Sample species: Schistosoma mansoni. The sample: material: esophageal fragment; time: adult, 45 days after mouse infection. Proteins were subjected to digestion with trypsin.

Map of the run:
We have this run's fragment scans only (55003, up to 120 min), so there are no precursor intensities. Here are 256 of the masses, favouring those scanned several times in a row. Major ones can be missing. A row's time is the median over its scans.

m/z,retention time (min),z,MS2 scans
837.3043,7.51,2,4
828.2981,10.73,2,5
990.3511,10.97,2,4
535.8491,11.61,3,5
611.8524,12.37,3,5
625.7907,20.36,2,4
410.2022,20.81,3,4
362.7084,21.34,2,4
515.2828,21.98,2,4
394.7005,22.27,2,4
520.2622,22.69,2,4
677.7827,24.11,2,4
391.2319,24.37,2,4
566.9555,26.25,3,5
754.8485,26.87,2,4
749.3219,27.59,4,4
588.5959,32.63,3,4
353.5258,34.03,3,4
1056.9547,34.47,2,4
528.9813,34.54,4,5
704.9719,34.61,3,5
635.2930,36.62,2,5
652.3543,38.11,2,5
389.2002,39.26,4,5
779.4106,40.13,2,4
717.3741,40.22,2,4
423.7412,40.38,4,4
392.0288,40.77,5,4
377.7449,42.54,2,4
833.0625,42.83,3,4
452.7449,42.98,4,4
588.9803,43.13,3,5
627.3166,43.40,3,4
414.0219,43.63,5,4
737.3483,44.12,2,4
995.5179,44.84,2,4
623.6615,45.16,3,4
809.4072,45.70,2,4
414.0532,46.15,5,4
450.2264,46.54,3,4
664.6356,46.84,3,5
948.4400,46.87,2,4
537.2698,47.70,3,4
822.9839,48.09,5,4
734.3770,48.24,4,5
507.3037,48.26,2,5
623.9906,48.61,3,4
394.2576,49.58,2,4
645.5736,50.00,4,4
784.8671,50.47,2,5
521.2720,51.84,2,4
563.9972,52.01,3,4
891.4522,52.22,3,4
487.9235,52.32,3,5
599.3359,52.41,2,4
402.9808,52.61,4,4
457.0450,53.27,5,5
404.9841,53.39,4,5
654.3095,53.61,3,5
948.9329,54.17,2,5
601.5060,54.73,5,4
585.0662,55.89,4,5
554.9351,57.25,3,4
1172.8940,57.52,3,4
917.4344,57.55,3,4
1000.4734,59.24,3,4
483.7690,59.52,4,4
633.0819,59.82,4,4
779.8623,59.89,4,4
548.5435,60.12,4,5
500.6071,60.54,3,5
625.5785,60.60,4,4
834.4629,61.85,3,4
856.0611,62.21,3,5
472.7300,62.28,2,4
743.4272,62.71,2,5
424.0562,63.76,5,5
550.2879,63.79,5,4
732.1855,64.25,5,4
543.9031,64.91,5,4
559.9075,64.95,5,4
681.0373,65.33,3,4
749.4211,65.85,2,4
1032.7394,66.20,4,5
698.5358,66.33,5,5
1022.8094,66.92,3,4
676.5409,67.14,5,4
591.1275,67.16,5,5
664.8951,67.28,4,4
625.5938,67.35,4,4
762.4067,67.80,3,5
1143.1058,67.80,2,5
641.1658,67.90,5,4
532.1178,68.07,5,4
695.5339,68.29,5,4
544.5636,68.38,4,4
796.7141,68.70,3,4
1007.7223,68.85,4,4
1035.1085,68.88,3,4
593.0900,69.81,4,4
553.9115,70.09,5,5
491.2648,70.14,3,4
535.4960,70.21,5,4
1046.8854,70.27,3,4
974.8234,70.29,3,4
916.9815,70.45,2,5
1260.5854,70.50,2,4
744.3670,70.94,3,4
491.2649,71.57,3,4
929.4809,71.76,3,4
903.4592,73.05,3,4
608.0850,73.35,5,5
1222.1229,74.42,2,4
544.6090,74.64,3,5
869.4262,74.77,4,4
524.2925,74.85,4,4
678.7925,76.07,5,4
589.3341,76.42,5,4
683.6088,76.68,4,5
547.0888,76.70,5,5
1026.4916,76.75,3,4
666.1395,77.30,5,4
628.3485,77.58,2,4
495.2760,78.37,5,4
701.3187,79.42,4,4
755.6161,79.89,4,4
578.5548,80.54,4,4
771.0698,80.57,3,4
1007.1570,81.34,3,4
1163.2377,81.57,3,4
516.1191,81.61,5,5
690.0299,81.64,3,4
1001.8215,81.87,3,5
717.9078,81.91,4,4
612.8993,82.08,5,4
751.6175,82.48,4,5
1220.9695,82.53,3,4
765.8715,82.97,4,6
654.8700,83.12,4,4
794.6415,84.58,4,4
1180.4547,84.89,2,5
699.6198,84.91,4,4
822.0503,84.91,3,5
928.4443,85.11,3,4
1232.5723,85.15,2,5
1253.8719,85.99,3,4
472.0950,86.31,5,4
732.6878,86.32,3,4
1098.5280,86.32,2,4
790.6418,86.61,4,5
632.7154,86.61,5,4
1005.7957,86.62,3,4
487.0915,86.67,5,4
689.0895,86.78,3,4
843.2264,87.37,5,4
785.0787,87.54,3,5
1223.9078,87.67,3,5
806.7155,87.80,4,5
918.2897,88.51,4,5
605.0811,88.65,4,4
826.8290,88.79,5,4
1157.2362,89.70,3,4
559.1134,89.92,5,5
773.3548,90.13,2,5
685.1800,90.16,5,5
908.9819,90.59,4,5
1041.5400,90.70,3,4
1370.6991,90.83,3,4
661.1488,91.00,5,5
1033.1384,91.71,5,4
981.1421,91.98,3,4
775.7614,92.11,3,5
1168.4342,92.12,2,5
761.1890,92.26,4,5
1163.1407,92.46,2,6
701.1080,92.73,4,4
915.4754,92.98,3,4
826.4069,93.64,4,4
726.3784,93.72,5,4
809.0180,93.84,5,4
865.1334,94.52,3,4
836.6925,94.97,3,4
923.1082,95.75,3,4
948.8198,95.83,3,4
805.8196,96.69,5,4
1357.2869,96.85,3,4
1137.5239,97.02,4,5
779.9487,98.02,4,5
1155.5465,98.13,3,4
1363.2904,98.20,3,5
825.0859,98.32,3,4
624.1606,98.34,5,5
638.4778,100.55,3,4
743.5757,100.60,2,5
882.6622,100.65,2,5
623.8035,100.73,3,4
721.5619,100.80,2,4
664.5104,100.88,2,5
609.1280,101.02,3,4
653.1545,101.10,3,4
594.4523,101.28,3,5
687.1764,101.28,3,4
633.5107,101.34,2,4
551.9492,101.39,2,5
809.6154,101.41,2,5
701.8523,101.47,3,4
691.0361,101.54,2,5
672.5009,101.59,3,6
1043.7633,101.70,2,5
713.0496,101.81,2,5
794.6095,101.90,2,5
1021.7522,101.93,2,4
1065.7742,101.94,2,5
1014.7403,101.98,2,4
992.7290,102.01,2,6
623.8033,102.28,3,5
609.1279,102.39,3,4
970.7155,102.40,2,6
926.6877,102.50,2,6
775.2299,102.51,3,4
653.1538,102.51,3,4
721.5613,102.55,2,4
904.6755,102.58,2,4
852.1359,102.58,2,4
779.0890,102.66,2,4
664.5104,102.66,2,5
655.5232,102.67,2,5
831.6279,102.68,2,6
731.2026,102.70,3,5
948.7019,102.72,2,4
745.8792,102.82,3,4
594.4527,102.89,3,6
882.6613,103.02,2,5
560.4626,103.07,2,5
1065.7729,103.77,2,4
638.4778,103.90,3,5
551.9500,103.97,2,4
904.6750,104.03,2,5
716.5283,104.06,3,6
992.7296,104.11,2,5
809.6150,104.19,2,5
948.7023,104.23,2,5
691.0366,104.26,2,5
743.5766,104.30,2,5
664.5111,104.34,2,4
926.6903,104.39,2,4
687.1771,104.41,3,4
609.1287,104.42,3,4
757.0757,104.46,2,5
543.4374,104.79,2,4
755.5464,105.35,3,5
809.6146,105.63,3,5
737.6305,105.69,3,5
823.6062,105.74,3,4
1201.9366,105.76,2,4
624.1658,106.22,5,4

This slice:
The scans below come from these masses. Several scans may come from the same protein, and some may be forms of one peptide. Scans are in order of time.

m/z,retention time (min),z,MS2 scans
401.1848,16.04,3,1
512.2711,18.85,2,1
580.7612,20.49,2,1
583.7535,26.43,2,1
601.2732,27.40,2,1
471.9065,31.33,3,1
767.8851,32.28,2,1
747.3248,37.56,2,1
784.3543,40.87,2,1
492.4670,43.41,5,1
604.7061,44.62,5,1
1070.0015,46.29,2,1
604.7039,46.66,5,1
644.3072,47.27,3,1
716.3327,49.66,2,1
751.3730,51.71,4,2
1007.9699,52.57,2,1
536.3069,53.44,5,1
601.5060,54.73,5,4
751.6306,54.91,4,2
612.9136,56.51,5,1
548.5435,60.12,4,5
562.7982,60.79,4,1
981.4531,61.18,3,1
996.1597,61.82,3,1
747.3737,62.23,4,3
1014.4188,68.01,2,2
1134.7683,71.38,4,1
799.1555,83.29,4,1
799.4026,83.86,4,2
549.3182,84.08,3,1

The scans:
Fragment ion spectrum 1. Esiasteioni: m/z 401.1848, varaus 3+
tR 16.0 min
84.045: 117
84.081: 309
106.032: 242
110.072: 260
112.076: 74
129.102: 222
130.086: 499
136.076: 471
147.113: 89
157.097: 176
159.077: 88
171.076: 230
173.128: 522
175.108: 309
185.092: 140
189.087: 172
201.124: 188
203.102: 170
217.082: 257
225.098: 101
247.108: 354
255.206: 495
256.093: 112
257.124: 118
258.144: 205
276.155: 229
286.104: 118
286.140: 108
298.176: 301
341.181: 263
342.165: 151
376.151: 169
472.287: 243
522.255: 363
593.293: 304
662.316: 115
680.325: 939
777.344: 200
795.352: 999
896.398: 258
Putative peptide: [+57.0215]-VTTDSAYMEK - 50%; alternatively another sequence or form - 50%
From: Pyruvate kinase (A0A3Q0KH21), if the peptide is right
Peaks accounted for: 147.113: y1 +K; 276.155: y2 +E; 157.097: b1 +[+57.0215]-V; 258.144: b2 +T; 795.352: b7; 130.086: y1-NH3; 341.181: b3-H2O; 777.344: b7-H2O; 129.102: a1; 84.045: immonium E-H2O; 84.081: immonium K-NH3; 136.076: immonium Y

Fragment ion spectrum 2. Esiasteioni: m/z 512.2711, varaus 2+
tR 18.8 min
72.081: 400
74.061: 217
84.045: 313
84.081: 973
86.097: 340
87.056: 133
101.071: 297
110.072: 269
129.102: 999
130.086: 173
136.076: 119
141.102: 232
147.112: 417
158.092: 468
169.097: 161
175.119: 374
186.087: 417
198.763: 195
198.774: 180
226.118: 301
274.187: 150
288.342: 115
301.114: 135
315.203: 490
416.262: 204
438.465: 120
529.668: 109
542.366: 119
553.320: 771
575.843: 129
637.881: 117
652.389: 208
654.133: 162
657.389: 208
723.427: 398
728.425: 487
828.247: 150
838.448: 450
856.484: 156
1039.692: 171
Putative peptide: NADAVHQIR - 99%
From: Pyruvate kinase (A0A3Q0KH21)
Peaks accounted for: 175.119: y1 +R; 416.262: y3 +QI; 553.320: y4 +H; 652.389: y5 +V; 723.427: y6 +A; 838.448: y7 +D; 186.087: b2 +NA; 301.114: b3 +D; 87.056: a1; 158.092: a2; 72.081: immonium V; 84.045: immonium Q-NH3; 86.097: immonium L/I; 101.071: immonium Q; 110.072: immonium H

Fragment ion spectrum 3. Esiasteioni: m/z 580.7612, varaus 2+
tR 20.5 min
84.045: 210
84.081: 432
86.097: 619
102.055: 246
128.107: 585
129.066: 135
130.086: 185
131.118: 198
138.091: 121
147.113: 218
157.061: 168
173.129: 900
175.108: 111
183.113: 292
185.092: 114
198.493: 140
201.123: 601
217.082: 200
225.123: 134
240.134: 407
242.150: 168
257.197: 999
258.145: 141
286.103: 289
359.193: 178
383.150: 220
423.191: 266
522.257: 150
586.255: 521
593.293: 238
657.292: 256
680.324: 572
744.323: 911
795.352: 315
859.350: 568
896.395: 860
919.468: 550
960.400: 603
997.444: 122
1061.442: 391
Putative peptide: VTTDSAYM[+15.9949]EK - 99%
From: Pyruvate kinase (A0A3Q0KH21)
Peaks accounted for: 147.113: y1 +K; 423.191: y3 +M[+15.9949]E; 586.255: y4 +Y; 657.292: y5 +A; 744.323: y6 +S; 859.350: y7 +D; 960.400: y8 +T; 1061.442: y9 +T; 201.123: b2 +VT; 130.086: y1-NH3; 258.145: y2-H2O; 359.193: y3-CH4SO; 522.257: y4-CH4SO; 593.293: y5-CH4SO; 680.324: y6-CH4SO; 795.352: y7-CH4SO; 896.395: y8-CH4SO; 997.444: y9-CH4SO; 183.113: b2-H2O; 173.129: a2; 217.082: int. TD; 84.045: immonium E-H2O; 84.081: immonium K-NH3; 102.055: immonium E

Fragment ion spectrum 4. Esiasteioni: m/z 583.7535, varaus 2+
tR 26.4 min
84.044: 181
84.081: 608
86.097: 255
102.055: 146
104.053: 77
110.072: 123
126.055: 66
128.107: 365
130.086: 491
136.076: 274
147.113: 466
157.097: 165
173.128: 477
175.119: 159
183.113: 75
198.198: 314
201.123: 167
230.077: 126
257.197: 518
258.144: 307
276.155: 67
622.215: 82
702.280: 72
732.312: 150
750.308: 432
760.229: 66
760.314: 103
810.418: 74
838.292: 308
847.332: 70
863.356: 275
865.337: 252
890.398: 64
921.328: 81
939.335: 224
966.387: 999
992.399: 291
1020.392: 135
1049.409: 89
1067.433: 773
Compared with scan 3, the neutral mass is about 5.98 Da heavier. Recurring here: that scan's b2 and y1. Shifted by that mass: that scan's y7 to 865.337, y8 to 966.387, y9 to 1067.433.
Putative peptide: VTTDSAYMEK and a sodium ion in place of a proton (+21.982 Da), position not fixed by the fragments - 90%
From: Pyruvate kinase (A0A3Q0KH21)
Peaks accounted for: 147.113: y1 +K; 276.155: y2 +E; 865.337: y7; 966.387: y8 +T; 1067.433: y9 +T; 201.123: b2 +VT; 760.314: b7; 1020.392: b9 +ME; 130.086: y1-NH3; 258.144: y2-H2O; 847.332: y7-H2O; 183.113: b2-H2O; 173.128: a2; 732.312: a7; 992.399: a9; 84.044: immonium E-H2O; 84.081: immonium K-NH3; 102.055: immonium E; 104.053: immonium M; 136.076: immonium Y

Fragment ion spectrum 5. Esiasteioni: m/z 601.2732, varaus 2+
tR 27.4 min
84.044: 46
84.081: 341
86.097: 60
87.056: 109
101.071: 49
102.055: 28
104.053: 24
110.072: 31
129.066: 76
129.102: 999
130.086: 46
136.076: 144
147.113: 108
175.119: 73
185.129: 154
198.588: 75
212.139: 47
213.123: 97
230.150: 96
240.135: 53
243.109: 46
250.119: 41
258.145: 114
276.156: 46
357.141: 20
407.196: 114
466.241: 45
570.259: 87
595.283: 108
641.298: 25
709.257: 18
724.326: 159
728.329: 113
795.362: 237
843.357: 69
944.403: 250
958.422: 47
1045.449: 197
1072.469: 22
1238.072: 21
Putative peptide: [+57.0215]-VTTDSAYMEK - 85%; alternatively another sequence or form - 15%
From: Pyruvate kinase (A0A3Q0KH21)
Peaks accounted for: 147.113: y1 +K; 276.156: y2 +E; 407.196: y3 +M; 570.259: y4 +Y; 641.298: y5 +A; 728.329: y6 +S; 843.357: y7 +D; 944.403: y8 +T; 1045.449: y9 +T; 258.145: b2 +[+57.0215]-VT; 130.086: y1-NH3; 240.135: b2-H2O; 129.102: a1; 230.150: a2; 84.044: immonium E-H2O; 84.081: immonium K-NH3; 102.055: immonium E; 104.053: immonium M; 136.076: immonium Y

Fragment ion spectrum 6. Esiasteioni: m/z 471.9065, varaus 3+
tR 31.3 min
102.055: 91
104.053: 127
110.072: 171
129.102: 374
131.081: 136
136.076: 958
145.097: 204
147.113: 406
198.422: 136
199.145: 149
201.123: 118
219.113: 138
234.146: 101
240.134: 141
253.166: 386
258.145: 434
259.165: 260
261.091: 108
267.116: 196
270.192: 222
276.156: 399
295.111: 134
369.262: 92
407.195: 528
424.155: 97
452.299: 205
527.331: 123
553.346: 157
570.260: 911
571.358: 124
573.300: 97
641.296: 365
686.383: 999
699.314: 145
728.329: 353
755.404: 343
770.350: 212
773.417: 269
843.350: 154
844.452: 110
Compared with scan 5, this peptide measures about 212.17 Da heavier. The peaks in common include scan 5's y1, y2, y3, y4, y5, y6 and y7.
Putative peptide: IRVTTDSAYMEK - 99%
From: Pyruvate kinase (A0A3Q0KH21)
Peaks accounted for: 147.113: y1 +K; 276.156: y2 +E; 407.195: y3 +M; 570.260: y4 +Y; 641.296: y5 +A; 728.329: y6 +S; 843.350: y7 +D; 270.192: b2 +IR; 369.262: b3 +V; 571.358: b5 +TT; 686.383: b6 +D; 773.417: b7 +S; 844.452: b8 +A; 129.102: y1-H2O; 258.145: y2-H2O; 253.166: b2-NH3; 452.299: b4-H2O; 553.346: b5-H2O; 755.404: b7-H2O; 201.123: int. VT; 261.091: int. ME; 267.116: int. YM-CO; 295.111: int. YM; 424.155: int. YME; 102.055: immonium E; 104.053: immonium M; 136.076: immonium Y

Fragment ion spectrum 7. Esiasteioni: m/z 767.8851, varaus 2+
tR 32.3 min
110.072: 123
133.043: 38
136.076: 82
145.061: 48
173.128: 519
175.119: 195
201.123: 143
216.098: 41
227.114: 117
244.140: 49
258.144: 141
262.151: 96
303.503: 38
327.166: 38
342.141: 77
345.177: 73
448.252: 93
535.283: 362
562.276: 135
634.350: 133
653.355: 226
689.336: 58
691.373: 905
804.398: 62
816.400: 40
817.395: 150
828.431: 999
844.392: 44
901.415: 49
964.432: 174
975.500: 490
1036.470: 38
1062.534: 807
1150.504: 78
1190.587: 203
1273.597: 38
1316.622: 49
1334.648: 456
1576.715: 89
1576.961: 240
Putative peptide: SIGSQSFHGVSSVSR - 99%
From: Pyruvate kinase (A0A3Q0KH21)
Peaks accounted for: 175.119: y1 +R; 262.151: y2 +S; 448.252: y4 +SV; 535.283: y5 +S; 634.350: y6 +V; 691.373: y7 +G; 828.431: y8 +H; 975.500: y9 +F; 1062.534: y10 +S; 1190.587: y11 +Q; 1334.648: y13 +GS; 201.123: b2 +SI; 258.144: b3 +G; 345.177: b4 +S; 844.392: b8; 901.415: b9 +G; 244.140: y2-H2O; 1316.622: y13-H2O; 327.166: b4-H2O; 173.128: a2; 816.400: a8; 145.061: int. GS; 216.098: int. SQ; 110.072: immonium H

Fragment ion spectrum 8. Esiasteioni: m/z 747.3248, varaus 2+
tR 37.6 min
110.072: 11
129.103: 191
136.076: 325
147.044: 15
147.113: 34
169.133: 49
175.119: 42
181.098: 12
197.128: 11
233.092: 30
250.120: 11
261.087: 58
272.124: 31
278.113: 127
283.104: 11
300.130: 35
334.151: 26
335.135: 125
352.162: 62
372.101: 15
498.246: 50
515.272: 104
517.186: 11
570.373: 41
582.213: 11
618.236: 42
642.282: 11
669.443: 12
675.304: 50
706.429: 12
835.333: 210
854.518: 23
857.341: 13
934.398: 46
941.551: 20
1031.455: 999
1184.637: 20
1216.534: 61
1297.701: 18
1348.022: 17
Putative peptide: YNGQPVC[+57.0215]C[+57.0215]PGWR - 99%
From: Fibrillin-2-like (A0A3Q0KBG5)
Peaks accounted for: 175.119: y1 +R; 515.272: y4 +PGW; 675.304: y5 +C[+57.0215]; 835.333: y6 +C[+57.0215]; 934.398: y7 +V; 1031.455: y8 +P; 1216.534: y10 +GQ; 278.113: b2 +YN; 335.135: b3 +G; 498.246: y4-NH3; 261.087: b2-NH3; 642.282: b6-NH3; 250.120: a2; 169.133: int. PV-CO; 197.128: int. PV; 300.130: int. NGQ; 517.186: int. PVC[+57.0215]C[+57.0215]; 136.076: immonium Y

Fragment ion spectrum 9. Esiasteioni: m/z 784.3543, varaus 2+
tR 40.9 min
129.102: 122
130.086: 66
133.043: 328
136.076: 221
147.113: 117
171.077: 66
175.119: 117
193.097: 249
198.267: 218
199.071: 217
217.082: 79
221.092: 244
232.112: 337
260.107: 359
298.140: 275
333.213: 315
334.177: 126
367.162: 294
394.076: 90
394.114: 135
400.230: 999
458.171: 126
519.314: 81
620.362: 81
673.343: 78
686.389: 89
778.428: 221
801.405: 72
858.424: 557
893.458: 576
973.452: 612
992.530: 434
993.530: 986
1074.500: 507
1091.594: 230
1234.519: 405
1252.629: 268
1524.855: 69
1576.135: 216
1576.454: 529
Putative peptide: GYLC[+57.0215]TN[+0.9840]GQC[+57.0215]IPAGR - 99%
From: Fibrillin-2-like (A0A3Q0KBG5)
Peaks accounted for: 175.119: y1 +R; 400.230: y4 +PAG; 673.343: y6 +C[+57.0215]I; 801.405: y7 +Q; 858.424: y8 +G; 973.452: y9 +N[+0.9840]; 1074.500: y10 +T; 221.092: b2 +GY; 334.177: b3 +L; 193.097: a2; 133.043: immonium C(cam); 136.076: immonium Y

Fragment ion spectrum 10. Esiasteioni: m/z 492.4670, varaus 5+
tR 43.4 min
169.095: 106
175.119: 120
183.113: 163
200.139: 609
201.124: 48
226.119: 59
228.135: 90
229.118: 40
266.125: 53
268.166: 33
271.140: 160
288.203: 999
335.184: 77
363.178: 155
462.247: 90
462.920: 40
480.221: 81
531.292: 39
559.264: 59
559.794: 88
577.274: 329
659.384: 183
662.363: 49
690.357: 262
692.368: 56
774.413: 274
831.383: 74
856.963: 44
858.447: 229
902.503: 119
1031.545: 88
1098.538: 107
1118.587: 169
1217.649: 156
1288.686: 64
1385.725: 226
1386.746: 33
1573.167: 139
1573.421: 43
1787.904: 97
Putative peptide: GVNLPGAHVDLPAVSEKDKQDLR - 99%
From: Pyruvate kinase (A0A3Q0KH21)
Peaks accounted for: 175.119: y1 +R; 288.203: y2 +L; 531.292: y4 +QD; 659.384: y5 +K; 774.413: y6 +D; 902.503: y7 +K; 1031.545: y8 +E; 1118.587: y9 +S; 559.794: y9++; 1217.649: y10 +V; 1288.686: y11 +A; 856.963: y15++; 692.368: y19+++; 271.140: b3 +GVN; 662.363: b14-NH3++; 200.139: int. NL-CO; 201.124: int. DL-CO; 226.119: int. PGA; 228.135: int. NL; 229.118: int. DL; 266.125: int. GAH; 268.166: int. LPG; 363.178: int. PGAH; 462.247: int. PGAHV; 577.274: int. PGAHVD

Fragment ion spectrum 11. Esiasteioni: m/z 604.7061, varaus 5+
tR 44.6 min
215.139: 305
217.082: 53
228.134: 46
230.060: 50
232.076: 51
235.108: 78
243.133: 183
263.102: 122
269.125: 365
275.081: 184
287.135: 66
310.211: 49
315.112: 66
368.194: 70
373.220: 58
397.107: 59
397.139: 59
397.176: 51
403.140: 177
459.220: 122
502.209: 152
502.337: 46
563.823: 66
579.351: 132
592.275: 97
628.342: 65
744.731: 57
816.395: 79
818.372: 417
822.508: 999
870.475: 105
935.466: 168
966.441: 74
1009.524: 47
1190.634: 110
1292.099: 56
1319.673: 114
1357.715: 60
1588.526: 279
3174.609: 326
Putative peptide: C[+57.0215]NQVGKPVIC[+57.0215]ATQMLESM[+15.9949]TTKPRPTR - 60%; alternatively another sequence or form - 40%
From: Pyruvate kinase (A0A3Q0KH21), if the peptide is right
Peaks accounted for: 373.220: y3 +PTR; 1190.634: y10; 1319.673: y11 +E; 275.081: b2 +C[+57.0215]N; 403.140: b3 +Q; 502.209: b4 +V

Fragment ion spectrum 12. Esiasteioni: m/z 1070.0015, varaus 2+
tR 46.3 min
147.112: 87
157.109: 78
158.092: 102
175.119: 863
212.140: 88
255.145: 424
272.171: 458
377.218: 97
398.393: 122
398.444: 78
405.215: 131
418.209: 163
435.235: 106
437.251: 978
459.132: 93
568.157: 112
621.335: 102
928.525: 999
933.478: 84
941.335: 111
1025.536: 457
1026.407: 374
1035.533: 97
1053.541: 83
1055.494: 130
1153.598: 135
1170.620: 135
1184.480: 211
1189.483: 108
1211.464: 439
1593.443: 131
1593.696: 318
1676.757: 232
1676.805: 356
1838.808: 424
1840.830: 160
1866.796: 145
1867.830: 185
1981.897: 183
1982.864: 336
Putative peptide: FGEESPYHQNPPLSVYPR, carrying a sodium ion in place of a proton (+21.982 Da) at an undetermined site - 40%; alternatively another sequence or form - 60%
From: Pyruvate kinase (A0A3Q0KH21), if the peptide is right
Peaks accounted for: 175.119: y1 +R; 272.171: y2 +P; 435.235: y3 +Y; 621.335: y5 +SV; 928.525: y8 +PPL; 1170.620: y10 +QN; 1211.464: b10; 1867.830: b16; 157.109: y1-H2O; 158.092: y1-NH3; 255.145: y2-NH3; 418.209: y3-NH3; 1025.536: y9-NH3; 1153.598: y10-NH3

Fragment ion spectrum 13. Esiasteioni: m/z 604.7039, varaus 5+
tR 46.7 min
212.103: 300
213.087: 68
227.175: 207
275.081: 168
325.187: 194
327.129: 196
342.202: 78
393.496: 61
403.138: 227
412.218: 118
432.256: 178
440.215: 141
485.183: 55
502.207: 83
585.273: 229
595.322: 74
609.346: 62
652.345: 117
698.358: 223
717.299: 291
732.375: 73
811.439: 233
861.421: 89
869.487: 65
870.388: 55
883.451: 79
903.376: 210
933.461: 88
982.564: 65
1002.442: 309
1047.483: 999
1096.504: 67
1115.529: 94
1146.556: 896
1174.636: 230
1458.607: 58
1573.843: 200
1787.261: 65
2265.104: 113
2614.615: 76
Putative peptide: C[+57.0215]NQVGKPVIC[+57.0215]ATQM[+15.9949]LESMTTKPRPTR - 60%; alternatively another sequence or form - 40%
From: Pyruvate kinase (A0A3Q0KH21), if the peptide is right
Peaks accounted for: 1174.636: y10; 652.345: y11++ +E; 275.081: b2 +C[+57.0215]N; 403.138: b3 +Q; 502.207: b4 +V; 883.451: b8; 609.346: y5-NH3; 485.183: b4-NH3

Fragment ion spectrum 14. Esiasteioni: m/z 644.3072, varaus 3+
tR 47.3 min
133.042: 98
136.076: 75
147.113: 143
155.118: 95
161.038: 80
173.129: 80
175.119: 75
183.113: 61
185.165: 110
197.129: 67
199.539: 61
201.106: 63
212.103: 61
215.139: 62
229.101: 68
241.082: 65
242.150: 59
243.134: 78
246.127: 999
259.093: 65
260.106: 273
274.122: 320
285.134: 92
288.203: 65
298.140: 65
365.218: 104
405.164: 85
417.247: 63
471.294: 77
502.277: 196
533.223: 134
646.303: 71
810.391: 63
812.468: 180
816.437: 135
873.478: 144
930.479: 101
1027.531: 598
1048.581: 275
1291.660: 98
Putative peptide: C[+57.0215]IMQIEEPNSNIHFAK - 99%
From: Fibrillin-2-like (A0A3Q0KBG5)
Peaks accounted for: 147.113: y1 +K; 365.218: y3 +FA; 183.113: y3++; 502.277: y4 +H; 816.437: y7 +SNI; 930.479: y8 +N; 1027.531: y9 +P; 274.122: b2 +C[+57.0215]I; 405.164: b3 +M; 533.223: b4 +Q; 646.303: b5 +I; 133.042: a1; 246.127: a2; 212.103: int. PN; 215.139: int. IE-CO; 241.082: int. EE-H2O; 242.150: int. QI; 243.134: int. IE; 259.093: int. EE; 260.106: int. MQ; 285.134: int. HF

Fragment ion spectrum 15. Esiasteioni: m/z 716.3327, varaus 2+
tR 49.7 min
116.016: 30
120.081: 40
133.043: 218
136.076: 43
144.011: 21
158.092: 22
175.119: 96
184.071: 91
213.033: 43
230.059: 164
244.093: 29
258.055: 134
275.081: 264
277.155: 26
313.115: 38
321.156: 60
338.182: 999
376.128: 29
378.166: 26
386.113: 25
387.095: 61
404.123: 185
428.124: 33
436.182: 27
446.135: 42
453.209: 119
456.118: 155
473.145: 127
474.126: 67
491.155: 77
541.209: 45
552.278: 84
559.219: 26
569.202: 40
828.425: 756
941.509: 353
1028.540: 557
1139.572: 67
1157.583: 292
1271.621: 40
Putative peptide: C[+57.0215]NESILYVDYR - 99%
From: Pyruvate kinase (A0A3Q0KH21)
Peaks accounted for: 175.119: y1 +R; 338.182: y2 +Y; 453.209: y3 +D; 552.278: y4 +V; 828.425: y6 +LY; 941.509: y7 +I; 1028.540: y8 +S; 1157.583: y9 +E; 1271.621: y10 +N; 275.081: b2 +C[+57.0215]N; 404.123: b3 +E; 491.155: b4 +S; 158.092: y1-NH3; 321.156: y2-NH3; 436.182: y3-NH3; 1139.572: y9-H2O; 258.055: b2-NH3; 386.113: b3-H2O; 387.095: b3-NH3; 473.145: b4-H2O; 474.126: b4-NH3; 133.043: a1; 376.128: a3; 244.093: int. NE; 277.155: int. LY; 378.166: int. YVD; 136.076: immonium Y

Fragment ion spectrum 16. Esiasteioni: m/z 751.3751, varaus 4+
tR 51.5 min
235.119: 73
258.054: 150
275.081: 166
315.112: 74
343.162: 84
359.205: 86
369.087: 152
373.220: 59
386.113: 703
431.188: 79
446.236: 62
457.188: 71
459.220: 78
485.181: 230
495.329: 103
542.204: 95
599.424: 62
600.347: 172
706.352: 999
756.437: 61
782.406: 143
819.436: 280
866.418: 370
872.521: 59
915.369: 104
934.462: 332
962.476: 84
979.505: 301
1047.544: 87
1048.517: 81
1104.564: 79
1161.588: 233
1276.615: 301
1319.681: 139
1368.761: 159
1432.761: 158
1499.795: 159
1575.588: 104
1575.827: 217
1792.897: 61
Putative peptide: C[+57.0215]NQ[-17.0265]VGKPVIC[+57.0215]ATQMLESM[+15.9949]TTKPRPTR - 25%; alternatively C[+57.0215]NQ[-17.0265]VGKPVIC[+57.0215]ATQMLESMTTKP[+15.9949]RPTR - 5%; alternatively C[+57.0215]N[-17.0265]QVGKPVIC[+57.0215]ATQMLESM[+15.9949]TTKPRPTR - 5%; alternatively another sequence or form - 65%
The peaks do not settle the modification site.
From: Pyruvate kinase (A0A3Q0KH21), if the peptide is right
Peaks accounted for (best match): 373.220: y3 +PTR; 1319.681: y11; 1432.761: y12 +L; 782.406: y13++ +M; 1792.897: y15 +TQ; 275.081: b2 +C[+57.0215]N; 386.113: b3 +Q[-17.0265]; 485.181: b4 +V; 542.204: b5 +G; 866.418: b8 +KPV; 979.505: b9 +I; 1368.761: y12-CH4SO; 1499.795: y13-CH4SO; 258.054: b2-NH3; 369.087: b3-NH3; 962.476: b9-NH3; 457.188: a4

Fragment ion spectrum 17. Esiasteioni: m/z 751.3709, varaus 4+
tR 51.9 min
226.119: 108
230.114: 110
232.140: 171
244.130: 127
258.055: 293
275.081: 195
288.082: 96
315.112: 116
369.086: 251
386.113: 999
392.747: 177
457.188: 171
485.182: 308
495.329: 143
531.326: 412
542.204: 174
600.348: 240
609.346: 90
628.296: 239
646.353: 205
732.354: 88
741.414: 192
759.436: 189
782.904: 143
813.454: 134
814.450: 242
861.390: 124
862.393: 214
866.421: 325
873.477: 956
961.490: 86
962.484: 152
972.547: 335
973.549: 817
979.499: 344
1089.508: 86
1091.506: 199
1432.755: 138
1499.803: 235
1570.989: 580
Putative peptide: C[+57.0215]NQ[-17.0265]VGKPVIC[+57.0215]ATQMLESM[+15.9949]TTKPRPTR - 25%; alternatively C[+57.0215]N[-17.0265]QVGKPVIC[+57.0215]ATQMLESM[+15.9949]TTKPRPTR - 5%; alternatively C[+57.0215]N[-17.0265]QVGKPVIC[+57.0215]ATQM[+15.9949]LESMTTKPRPTR - 5%; alternatively another sequence or form - 65%
The peaks do not settle the modification site.
From: Pyruvate kinase (A0A3Q0KH21), if the peptide is right
Peaks accounted for (best match): 1432.755: y12; 275.081: b2 +C[+57.0215]N; 386.113: b3 +Q[-17.0265]; 485.182: b4 +V; 542.204: b5 +G; 866.421: b8 +KPV; 979.499: b9 +I; 609.346: y5-NH3; 1499.803: y13-CH4SO; 258.055: b2-NH3; 369.086: b3-NH3; 961.490: b9-H2O; 962.484: b9-NH3; 457.188: a4

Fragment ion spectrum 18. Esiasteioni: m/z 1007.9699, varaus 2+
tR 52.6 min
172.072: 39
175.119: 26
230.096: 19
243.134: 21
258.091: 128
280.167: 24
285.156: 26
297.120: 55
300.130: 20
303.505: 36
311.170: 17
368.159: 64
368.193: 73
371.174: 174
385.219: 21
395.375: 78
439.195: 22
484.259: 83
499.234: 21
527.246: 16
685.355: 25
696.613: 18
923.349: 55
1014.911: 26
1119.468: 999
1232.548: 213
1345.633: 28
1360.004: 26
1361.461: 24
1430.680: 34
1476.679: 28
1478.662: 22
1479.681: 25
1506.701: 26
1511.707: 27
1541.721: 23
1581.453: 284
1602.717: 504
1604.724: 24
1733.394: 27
Putative peptide: NGIGAPC[+57.0215]IIPVC[+57.0215]AGNC[+57.0215]GER - 90%
From: Fibrillin-2-like (A0A3Q0KBG5)
Peaks accounted for: 175.119: y1 +R; 923.349: y8; 1119.468: y10 +PV; 1232.548: y11 +I; 1345.633: y12 +I; 1602.717: y14 +PC[+57.0215]; 172.072: b2 +NG; 285.156: b3 +I; 230.096: int. PC[+57.0215]-CO; 258.091: int. PC[+57.0215]; 371.174: int. PC[+57.0215]I; 484.259: int. PC[+57.0215]II

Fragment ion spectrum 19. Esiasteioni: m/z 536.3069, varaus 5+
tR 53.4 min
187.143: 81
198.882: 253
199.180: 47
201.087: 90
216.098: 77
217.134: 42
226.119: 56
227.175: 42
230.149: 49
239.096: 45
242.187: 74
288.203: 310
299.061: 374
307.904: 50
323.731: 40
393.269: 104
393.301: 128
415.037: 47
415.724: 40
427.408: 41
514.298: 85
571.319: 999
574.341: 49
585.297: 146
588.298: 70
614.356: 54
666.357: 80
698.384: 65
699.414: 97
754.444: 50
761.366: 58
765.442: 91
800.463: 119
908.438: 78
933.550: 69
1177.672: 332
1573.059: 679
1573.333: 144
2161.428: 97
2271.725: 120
Putative peptide: EAASTLKPFPRPIGIALDTKGPEIR - 90%
From: Pyruvate kinase (A0A3Q0KH21)
Peaks accounted for: 288.203: y2 +IR; 514.298: y4 +PE; 571.319: y5 +G; 699.414: y6 +K; 800.463: y7 +T; 201.087: b2 +EA

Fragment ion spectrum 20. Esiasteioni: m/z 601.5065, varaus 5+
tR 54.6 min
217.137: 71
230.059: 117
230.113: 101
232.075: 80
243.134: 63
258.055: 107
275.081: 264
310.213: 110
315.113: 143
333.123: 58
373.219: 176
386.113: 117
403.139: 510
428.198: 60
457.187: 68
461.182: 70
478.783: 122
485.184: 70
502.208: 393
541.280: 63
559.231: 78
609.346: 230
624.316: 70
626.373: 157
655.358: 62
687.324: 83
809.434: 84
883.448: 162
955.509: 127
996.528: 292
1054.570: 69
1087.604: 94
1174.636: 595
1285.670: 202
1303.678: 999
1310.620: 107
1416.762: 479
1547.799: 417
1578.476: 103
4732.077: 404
Putative peptide: C[+57.0215]NQVGKPVIC[+57.0215]ATQMLESMTTKPRPTR - 99%
From: Pyruvate kinase (A0A3Q0KH21)
Peaks accounted for: 373.219: y3 +PTR; 626.373: y5 +PR; 478.783: y8++ +TTK; 1087.604: y9 +M; 1174.636: y10 +S; 1303.678: y11 +E; 1416.762: y12 +L; 1547.799: y13 +M; 275.081: b2 +C[+57.0215]N; 403.139: b3 +Q; 502.208: b4 +V; 559.231: b5 +G; 687.324: b6 +K; 883.448: b8 +PV; 996.528: b9 +I; 609.346: y5-NH3; 1285.670: y11-H2O; 258.055: b2-NH3; 386.113: b3-NH3; 485.184: b4-NH3; 230.113: int. TQ; 232.075: int. C[+57.0215]A; 243.134: int. LE; 310.213: int. PVI; 315.113: int. C[+57.0215]AT-H2O; 333.123: int. C[+57.0215]AT; 461.182: int. C[+57.0215]ATQ; 541.280: int. PVIC[+57.0215]A

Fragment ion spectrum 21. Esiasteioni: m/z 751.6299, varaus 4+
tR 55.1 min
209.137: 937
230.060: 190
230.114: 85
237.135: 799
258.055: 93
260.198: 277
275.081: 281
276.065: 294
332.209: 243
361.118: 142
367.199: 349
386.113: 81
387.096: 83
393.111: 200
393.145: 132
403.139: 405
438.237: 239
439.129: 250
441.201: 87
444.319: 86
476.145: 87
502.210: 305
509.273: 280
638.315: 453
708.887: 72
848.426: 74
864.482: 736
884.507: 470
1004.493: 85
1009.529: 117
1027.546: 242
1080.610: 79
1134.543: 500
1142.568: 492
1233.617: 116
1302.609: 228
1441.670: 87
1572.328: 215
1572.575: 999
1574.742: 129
Same neutral mass as scan 20, in a different charge state. Shared peaks include scan 20's b2, b3 and b4.
Putative peptide: C[+57.0215]NQVGKPVIC[+57.0215]ATQMLESMTTKPRPTR - 60%; alternatively another sequence or form - 40%
From: Pyruvate kinase (A0A3Q0KH21), if the peptide is right
Peaks accounted for: 708.887: y12++; 1004.493: y17++; 275.081: b2 +C[+57.0215]N; 403.139: b3 +Q; 502.210: b4 +V; 258.055: b2-NH3; 386.113: b3-NH3

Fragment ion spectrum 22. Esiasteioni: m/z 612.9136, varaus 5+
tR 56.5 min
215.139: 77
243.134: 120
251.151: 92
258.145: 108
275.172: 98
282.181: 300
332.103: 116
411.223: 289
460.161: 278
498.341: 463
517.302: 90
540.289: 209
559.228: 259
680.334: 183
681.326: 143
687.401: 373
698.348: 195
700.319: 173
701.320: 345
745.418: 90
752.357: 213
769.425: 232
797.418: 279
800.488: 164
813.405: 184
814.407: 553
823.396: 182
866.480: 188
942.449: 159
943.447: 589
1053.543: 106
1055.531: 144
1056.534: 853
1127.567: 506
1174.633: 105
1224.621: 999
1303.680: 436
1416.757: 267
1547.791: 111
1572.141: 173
Putative peptide: [+57.0215]-C[+57.0215]NQVGKPVIC[+57.0215]ATQMLESMTTKPRPTR - 40%; alternatively another sequence or form - 60%
From: Pyruvate kinase (A0A3Q0KH21), if the peptide is right
Peaks accounted for: 1174.633: y10; 1303.680: y11 +E; 1416.757: y12 +L; 1547.791: y13 +M; 332.103: b2 +[+57.0215]-C[+57.0215]N; 460.161: b3 +Q; 559.228: b4 +V; 1053.543: b9; 823.396: b7-H2O

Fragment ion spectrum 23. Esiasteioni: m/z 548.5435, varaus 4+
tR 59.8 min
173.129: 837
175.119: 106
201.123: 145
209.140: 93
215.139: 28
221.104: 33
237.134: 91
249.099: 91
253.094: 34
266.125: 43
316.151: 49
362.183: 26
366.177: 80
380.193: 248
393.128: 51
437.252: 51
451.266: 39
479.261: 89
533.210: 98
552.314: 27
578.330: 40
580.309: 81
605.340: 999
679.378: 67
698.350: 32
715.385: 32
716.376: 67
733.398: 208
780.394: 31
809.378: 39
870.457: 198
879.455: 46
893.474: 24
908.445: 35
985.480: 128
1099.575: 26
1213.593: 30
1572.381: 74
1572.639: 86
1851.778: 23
Putative peptide: SLLEHVVSLDIDHQPAYVR - 99%
From: Pyruvate kinase (A0A3Q0KH21)
Peaks accounted for: 175.119: y1 +R; 437.252: y3 +YV; 605.340: y5 +PA; 733.398: y6 +Q; 870.457: y7 +H; 985.480: y8 +D; 1213.593: y10 +DI; 201.123: b2 +SL; 580.309: b5 +LEH; 679.378: b6 +V; 716.376: y6-NH3; 698.350: y12-H2O++; 173.129: a2; 552.314: a5; 209.140: int. HV-CO; 237.134: int. HV; 253.094: int. DH; 266.125: int. HQ; 316.151: int. SLD; 362.183: int. LEH-H2O; 366.177: int. EHV; 380.193: int. LEH; 479.261: int. LEHV

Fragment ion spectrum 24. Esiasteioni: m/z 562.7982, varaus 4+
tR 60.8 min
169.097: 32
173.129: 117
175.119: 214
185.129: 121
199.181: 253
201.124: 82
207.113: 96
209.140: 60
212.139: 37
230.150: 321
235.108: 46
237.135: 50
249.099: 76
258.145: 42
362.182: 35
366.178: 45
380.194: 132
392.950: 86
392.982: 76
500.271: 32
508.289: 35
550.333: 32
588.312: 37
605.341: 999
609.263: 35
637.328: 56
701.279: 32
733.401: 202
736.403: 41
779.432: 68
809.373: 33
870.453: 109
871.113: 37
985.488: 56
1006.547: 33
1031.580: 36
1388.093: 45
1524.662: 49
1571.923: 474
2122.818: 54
Against scan 23, this peptide measures about 57.02 Da heavier. Recurring here: scan 23's y1, y5, y6, y7 and y8. Moved by the same mass: that scan's b2 to 258.145, b5 to 637.328, b6 to 736.403.
Putative peptide: [+57.0215]-SLLEHVVSLDIDHQPAYVR - 70%; alternatively another sequence or form - 30%
From: Pyruvate kinase (A0A3Q0KH21), if the peptide is right
Peaks accounted for: 175.119: y1 +R; 508.289: y4 +AYV; 605.341: y5 +P; 733.401: y6 +Q; 870.453: y7 +H; 985.488: y8 +D; 258.145: b2 +[+57.0215]-SL; 500.271: b4 +LE; 637.328: b5 +H; 736.403: b6 +V; 588.312: y5-NH3; 230.150: a2; 169.097: int. PA; 173.129: int. SL-CO; 201.124: int. SL; 207.113: int. AY-CO; 209.140: int. HV-CO; 235.108: int. AY; 237.135: int. HV; 362.182: int. LEH-H2O; 366.178: int. EHV; 380.194: int. LEH

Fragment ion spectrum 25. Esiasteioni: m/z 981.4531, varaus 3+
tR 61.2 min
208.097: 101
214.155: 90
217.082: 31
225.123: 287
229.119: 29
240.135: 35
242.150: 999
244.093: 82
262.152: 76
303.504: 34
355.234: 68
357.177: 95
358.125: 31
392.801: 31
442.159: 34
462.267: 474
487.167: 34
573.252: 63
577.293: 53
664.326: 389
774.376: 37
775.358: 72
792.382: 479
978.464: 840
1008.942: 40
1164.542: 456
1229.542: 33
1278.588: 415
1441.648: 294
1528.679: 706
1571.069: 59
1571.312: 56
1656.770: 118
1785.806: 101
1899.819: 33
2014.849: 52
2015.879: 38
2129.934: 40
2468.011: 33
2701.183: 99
Putative peptide: LQIDQSEIDDEKSYNWWQSDSLSR - 99%
From: Fibrillin-2-like (A0A3Q0KBG5)
Peaks accounted for: 262.152: y2 +SR; 462.267: y4 +SL; 577.293: y5 +D; 664.326: y6 +S; 792.382: y7 +Q; 978.464: y8 +W; 1164.542: y9 +W; 1278.588: y10 +N; 1441.648: y11 +Y; 1528.679: y12 +S; 1656.770: y13 +K; 1785.806: y14 +E; 2015.879: y16 +DD; 2701.183: y22; 242.150: b2 +LQ; 355.234: b3 +I; 774.376: y7-H2O; 775.358: y7-NH3; 225.123: b2-NH3; 214.155: a2; 217.082: int. SE; 229.119: int. ID; 244.093: int. DQ; 357.177: int. QID

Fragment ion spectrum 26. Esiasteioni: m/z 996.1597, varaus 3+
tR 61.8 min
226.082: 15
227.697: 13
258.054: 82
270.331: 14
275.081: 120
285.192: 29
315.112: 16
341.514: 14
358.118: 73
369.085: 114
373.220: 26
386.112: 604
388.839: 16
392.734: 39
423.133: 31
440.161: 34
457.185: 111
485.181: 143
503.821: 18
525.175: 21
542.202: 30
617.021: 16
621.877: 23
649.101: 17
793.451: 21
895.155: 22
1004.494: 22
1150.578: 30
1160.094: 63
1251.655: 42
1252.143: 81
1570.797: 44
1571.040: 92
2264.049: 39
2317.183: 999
Putative peptide: C[+57.0215]NQ[-17.0265]VGKPVIC[+57.0215]ATQMLESMTTKPRPTR - 35%; alternatively another sequence or form - 65%
From: Pyruvate kinase (A0A3Q0KH21), if the peptide is right
Peaks accounted for: 373.220: y3 +PTR; 1004.494: y17++; 2317.183: y20 +PVI; 1251.655: y22++ +GK; 275.081: b2 +C[+57.0215]N; 386.112: b3 +Q[-17.0265]; 485.181: b4 +V; 542.202: b5 +G; 1150.578: y20-NH3++; 258.054: b2-NH3; 369.085: b3-NH3; 525.175: b5-NH3; 358.118: a3; 457.185: a4; 226.082: int. NQ[-17.0265]; 285.192: int. VGK

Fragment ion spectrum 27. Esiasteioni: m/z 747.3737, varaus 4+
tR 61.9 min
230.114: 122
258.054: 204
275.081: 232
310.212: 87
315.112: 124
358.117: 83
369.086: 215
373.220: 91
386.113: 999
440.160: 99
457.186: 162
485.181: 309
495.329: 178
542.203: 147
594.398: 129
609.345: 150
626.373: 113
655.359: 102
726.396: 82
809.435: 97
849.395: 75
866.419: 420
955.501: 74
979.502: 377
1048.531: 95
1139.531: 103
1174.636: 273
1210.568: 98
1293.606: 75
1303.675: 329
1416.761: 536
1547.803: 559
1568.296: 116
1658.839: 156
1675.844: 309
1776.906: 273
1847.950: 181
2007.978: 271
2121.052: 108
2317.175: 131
Against scan 20, this peptide measures about 17.03 Da lighter. Shared peaks include scan 20's b2, y3, y5, y10, y11, y12 and y13. Shifted by that mass: that scan's b3 to 386.113, b4 to 485.181, b5 to 542.203, b8 to 866.419, b9 to 979.502.
Putative peptide: C[+57.0215]NQ[-17.0265]VGKPVIC[+57.0215]ATQMLESMTTKPRPTR - 60%; alternatively C[+57.0215]N[-17.0265]QVGKPVIC[+57.0215]ATQMLESMTTKPRPTR - 10%; alternatively another sequence or form - 30%
The peaks do not settle the modification site.
From: Pyruvate kinase (A0A3Q0KH21), if the peptide is right
Peaks accounted for (best match): 373.220: y3 +PTR; 626.373: y5 +PR; 1174.636: y10; 1303.675: y11 +E; 1416.761: y12 +L; 1547.803: y13 +M; 1776.906: y15 +TQ; 1847.950: y16 +A; 2007.978: y17 +C[+57.0215]; 2121.052: y18 +I; 2317.175: y20 +PV; 275.081: b2 +C[+57.0215]N; 386.113: b3 +Q[-17.0265]; 485.181: b4 +V; 542.203: b5 +G; 866.419: b8 +KPV; 979.502: b9 +I; 1139.531: b10 +C[+57.0215]; 1210.568: b11 +A; 609.345: y5-NH3; 1658.839: y14-NH3; 258.054: b2-NH3; 369.086: b3-NH3; 849.395: b8-NH3; 1293.606: b12-H2O; 358.117: a3; 457.186: a4; 230.114: int. TQ; 310.212: int. PVI

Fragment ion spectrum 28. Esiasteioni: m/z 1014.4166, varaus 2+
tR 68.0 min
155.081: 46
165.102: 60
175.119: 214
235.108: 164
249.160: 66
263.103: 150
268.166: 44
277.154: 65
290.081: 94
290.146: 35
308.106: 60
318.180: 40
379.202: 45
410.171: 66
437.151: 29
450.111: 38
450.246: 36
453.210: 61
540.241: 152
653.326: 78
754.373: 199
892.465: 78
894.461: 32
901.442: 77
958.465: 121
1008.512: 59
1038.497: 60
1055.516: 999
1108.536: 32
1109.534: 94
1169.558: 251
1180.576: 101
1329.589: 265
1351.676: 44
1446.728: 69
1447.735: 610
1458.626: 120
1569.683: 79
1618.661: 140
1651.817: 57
Putative peptide: DFFC[+57.0215]EC[+57.0215]NPGFTLSYDR - 99%
From: Fibrillin-2-like (A0A3Q0KBG5)
Peaks accounted for: 175.119: y1 +R; 290.146: y2 +D; 453.210: y3 +Y; 540.241: y4 +S; 653.326: y5 +L; 754.373: y6 +T; 901.442: y7 +F; 958.465: y8 +G; 1055.516: y9 +P; 1169.558: y10 +N; 1329.589: y11 +C[+57.0215]; 1458.626: y12 +E; 1618.661: y13 +C[+57.0215]; 263.103: b2 +DF; 410.171: b3 +F; 1038.497: y9-NH3; 235.108: a2; 155.081: int. PG; 290.081: int. C[+57.0215]E; 308.106: int. FC[+57.0215]; 437.151: int. FC[+57.0215]E; 450.111: int. C[+57.0215]EC[+57.0215]
Probably co-isolated: LYVGFPGLATDNQTVFQR, 2+, precursor 1013.52. Ions: 277.154: b2; 450.246: y3; 892.465: y7; 1108.536: y9; 1446.728: y13

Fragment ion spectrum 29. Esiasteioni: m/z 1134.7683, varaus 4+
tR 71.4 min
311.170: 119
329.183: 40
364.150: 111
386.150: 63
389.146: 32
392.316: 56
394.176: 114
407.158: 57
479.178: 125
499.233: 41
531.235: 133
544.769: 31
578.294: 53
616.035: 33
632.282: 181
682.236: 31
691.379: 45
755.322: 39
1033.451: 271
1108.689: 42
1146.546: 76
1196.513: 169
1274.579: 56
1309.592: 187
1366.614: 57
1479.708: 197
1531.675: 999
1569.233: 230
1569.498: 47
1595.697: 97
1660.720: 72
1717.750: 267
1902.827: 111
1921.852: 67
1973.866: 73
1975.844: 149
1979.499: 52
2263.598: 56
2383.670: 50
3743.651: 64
Putative peptide: ISQYDYEAIPLTHEIC[+57.0215]C[+57.0215]NALGIAWGEPC[+57.0215]QIC[+57.0215]QITHC[+57.0215]SK - 90%
From: Fibrillin-2-like (A0A3Q0KBG5)
Peaks accounted for: 394.176: y3 +C[+57.0215]SK; 531.235: y4 +H; 632.282: y5 +T; 1033.451: y8 +C[+57.0215]QI; 1146.546: y9 +I; 1274.579: y10 +Q; 1531.675: y12 +PC[+57.0215]; 1660.720: y13 +E; 1717.750: y14 +G; 329.183: b3 +ISQ; 311.170: b3-H2O; 364.150: int. YEA; 386.150: int. PC[+57.0215]Q; 407.158: int. QYD; 479.178: int. DYEA; 499.233: int. PC[+57.0215]QI; 578.294: int. PLTHE; 691.379: int. PLTHEI

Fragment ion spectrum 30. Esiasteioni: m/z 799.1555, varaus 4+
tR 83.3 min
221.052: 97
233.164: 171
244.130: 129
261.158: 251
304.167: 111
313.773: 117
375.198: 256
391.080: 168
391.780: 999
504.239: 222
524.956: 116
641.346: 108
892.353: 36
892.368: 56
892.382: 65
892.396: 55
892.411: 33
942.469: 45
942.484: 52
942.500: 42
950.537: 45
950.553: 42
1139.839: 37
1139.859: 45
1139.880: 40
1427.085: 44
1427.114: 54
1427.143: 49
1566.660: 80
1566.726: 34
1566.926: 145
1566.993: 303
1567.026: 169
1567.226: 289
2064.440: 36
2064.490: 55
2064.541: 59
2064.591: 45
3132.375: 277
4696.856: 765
Putative peptide: IFVDDGLLSLVVLDKGPDYLEC[+57.0215]EVENGGK - 60%; alternatively another sequence or form - 40%
From: Pyruvate kinase (A0A3Q0KH21), if the peptide is right
Peaks accounted for: 375.198: y4; 504.239: y5 +E; 892.382: y8 +C[+57.0215]EV; 1566.660: y14; 261.158: b2 +IF; 244.130: y3-NH3; 942.500: b9-H2O; 233.164: a2

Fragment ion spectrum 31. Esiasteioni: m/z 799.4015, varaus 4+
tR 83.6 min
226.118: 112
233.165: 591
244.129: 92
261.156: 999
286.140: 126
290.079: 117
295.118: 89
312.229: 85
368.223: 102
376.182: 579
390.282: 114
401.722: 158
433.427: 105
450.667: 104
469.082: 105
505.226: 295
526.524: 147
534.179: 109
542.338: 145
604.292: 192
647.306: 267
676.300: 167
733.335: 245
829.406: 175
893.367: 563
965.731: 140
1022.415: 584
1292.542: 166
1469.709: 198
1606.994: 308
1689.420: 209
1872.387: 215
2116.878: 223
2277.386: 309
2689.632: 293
Putative peptide: IFVDDGLLSLVVLDKGPDYLEC[+57.0215]EVEN[+0.9840]GGK - 80%; alternatively another sequence or form - 20%
From: Pyruvate kinase (A0A3Q0KH21), if the peptide is right
Peaks accounted for: 376.182: y4; 505.226: y5 +E; 604.292: y6 +V; 733.335: y7 +E; 893.367: y8 +C[+57.0215]; 1022.415: y9 +E; 261.156: b2 +IF; 647.306: b6; 244.129: y3-NH3; 233.165: a2; 286.140: int. DGL; 290.079: int. EC[+57.0215]; 312.229: int. LVV

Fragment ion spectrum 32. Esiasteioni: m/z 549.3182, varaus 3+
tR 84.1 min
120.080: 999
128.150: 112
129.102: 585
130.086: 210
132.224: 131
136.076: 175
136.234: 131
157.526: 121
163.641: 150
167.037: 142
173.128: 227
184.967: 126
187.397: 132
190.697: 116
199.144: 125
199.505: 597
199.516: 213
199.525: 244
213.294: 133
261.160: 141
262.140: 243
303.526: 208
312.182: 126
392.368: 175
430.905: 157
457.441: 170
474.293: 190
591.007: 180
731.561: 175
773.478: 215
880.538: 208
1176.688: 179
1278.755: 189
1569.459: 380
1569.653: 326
Putative peptide: IFVDDGLLSLVVLDK - 90%
From: Pyruvate kinase (A0A3Q0KH21)
Peaks accounted for: 262.140: y2 +DK; 474.293: y4 +VL; 773.478: y7 +SLV; 261.160: b2 +IF; 129.102: y1-H2O; 130.086: y1-NH3; 120.080: immonium F

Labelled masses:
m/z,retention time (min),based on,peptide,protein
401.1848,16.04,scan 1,[+57.0215]-VTTDSAYMEK (only a guess),"Pyruvate kinase (A0A3Q0KH21), if the peptide is right"
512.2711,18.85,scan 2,NADAVHQIR,Pyruvate kinase (A0A3Q0KH21)
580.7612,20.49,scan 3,VTTDSAYM[+15.9949]EK,Pyruvate kinase (A0A3Q0KH21)
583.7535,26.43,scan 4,VTTDSAYMEK with a sodium ion in place of a proton (+21.982 Da) (unlocalised),Pyruvate kinase (A0A3Q0KH21)
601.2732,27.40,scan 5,[+57.0215]-VTTDSAYMEK,Pyruvate kinase (A0A3Q0KH21)
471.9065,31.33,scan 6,IRVTTDSAYMEK,Pyruvate kinase (A0A3Q0KH21)
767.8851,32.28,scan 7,SIGSQSFHGVSSVSR,Pyruvate kinase (A0A3Q0KH21)
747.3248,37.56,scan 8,YNGQPVC[+57.0215]C[+57.0215]PGWR,Fibrillin-2-like (A0A3Q0KBG5)
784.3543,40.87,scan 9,GYLC[+57.0215]TN[+0.9840]GQC[+57.0215]IPAGR,Fibrillin-2-like (A0A3Q0KBG5)
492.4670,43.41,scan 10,GVNLPGAHVDLPAVSEKDKQDLR,Pyruvate kinase (A0A3Q0KH21)
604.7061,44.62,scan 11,C[+57.0215]NQVGKPVIC[+57.0215]ATQMLESM[+15.9949]TTKPRPTR (uncertain),"Pyruvate kinase (A0A3Q0KH21), if the peptide is right"
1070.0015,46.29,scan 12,"FGEESPYHQNPPLSVYPR and a sodium ion in place of a proton (+21.982 Da), position not fixed by the fragments (only a guess)","Pyruvate kinase (A0A3Q0KH21), if the peptide is right"
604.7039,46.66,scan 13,C[+57.0215]NQVGKPVIC[+57.0215]ATQM[+15.9949]LESMTTKPRPTR (uncertain),"Pyruvate kinase (A0A3Q0KH21), if the peptide is right"
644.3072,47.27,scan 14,C[+57.0215]IMQIEEPNSNIHFAK,Fibrillin-2-like (A0A3Q0KBG5)
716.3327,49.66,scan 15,C[+57.0215]NESILYVDYR,Pyruvate kinase (A0A3Q0KH21)
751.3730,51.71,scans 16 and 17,C[+57.0215]NQ[-17.0265]VGKPVIC[+57.0215]ATQMLESM[+15.9949]TTKPRPTR (only a guess),"Pyruvate kinase (A0A3Q0KH21), if the peptide is right"
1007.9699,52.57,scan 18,NGIGAPC[+57.0215]IIPVC[+57.0215]AGNC[+57.0215]GER,Fibrillin-2-like (A0A3Q0KBG5)
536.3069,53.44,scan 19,EAASTLKPFPRPIGIALDTKGPEIR,Pyruvate kinase (A0A3Q0KH21)
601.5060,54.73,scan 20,C[+57.0215]NQVGKPVIC[+57.0215]ATQMLESMTTKPRPTR,Pyruvate kinase (A0A3Q0KH21)
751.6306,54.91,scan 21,C[+57.0215]NQVGKPVIC[+57.0215]ATQMLESMTTKPRPTR (uncertain),"Pyruvate kinase (A0A3Q0KH21), if the peptide is right"
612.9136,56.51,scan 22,[+57.0215]-C[+57.0215]NQVGKPVIC[+57.0215]ATQMLESMTTKPRPTR (only a guess),"Pyruvate kinase (A0A3Q0KH21), if the peptide is right"
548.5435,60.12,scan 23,SLLEHVVSLDIDHQPAYVR,Pyruvate kinase (A0A3Q0KH21)
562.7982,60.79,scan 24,[+57.0215]-SLLEHVVSLDIDHQPAYVR (uncertain),"Pyruvate kinase (A0A3Q0KH21), if the peptide is right"
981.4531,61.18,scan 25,LQIDQSEIDDEKSYNWWQSDSLSR,Fibrillin-2-like (A0A3Q0KBG5)
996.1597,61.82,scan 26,C[+57.0215]NQ[-17.0265]VGKPVIC[+57.0215]ATQMLESMTTKPRPTR (only a guess),"Pyruvate kinase (A0A3Q0KH21), if the peptide is right"
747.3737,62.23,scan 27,C[+57.0215]NQ[-17.0265]VGKPVIC[+57.0215]ATQMLESMTTKPRPTR (uncertain),"Pyruvate kinase (A0A3Q0KH21), if the peptide is right"
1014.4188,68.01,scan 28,DFFC[+57.0215]EC[+57.0215]NPGFTLSYDR,Fibrillin-2-like (A0A3Q0KBG5)
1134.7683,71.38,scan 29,ISQYDYEAIPLTHEIC[+57.0215]C[+57.0215]NALGIAWGEPC[+57.0215]QIC[+57.0215]QITHC[+57.0215]SK,Fibrillin-2-like (A0A3Q0KBG5)
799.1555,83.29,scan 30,IFVDDGLLSLVVLDKGPDYLEC[+57.0215]EVENGGK (uncertain),"Pyruvate kinase (A0A3Q0KH21), if the peptide is right"
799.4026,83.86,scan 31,IFVDDGLLSLVVLDKGPDYLEC[+57.0215]EVEN[+0.9840]GGK (uncertain),"Pyruvate kinase (A0A3Q0KH21), if the peptide is right"
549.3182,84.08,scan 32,IFVDDGLLSLVVLDK,Pyruvate kinase (A0A3Q0KH21)

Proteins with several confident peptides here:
- Scans 2, 3, 4, 5, 6, 7, 10, 15, 19, 20, 23 and 32: 10 peptides of Pyruvate kinase (A0A3Q0KH21). These scans cover residues 7-21, 40-58, 108-132, 152-174, 186-200, 220-242, 259-267 and 329-354 of its 561 residues. Scans 1, 11, 12, 13, 16, 17, 21, 22, 24, 26, 27, 30 and 31 may belong here too.
- Scans 8, 9, 14, 18, 25, 28 and 29: 7 peptides of Fibrillin-2-like (A0A3Q0KBG5). These scans cover residues 32-62, 154-191, 347-376, 421-436 and 465-488 of its 690 residues.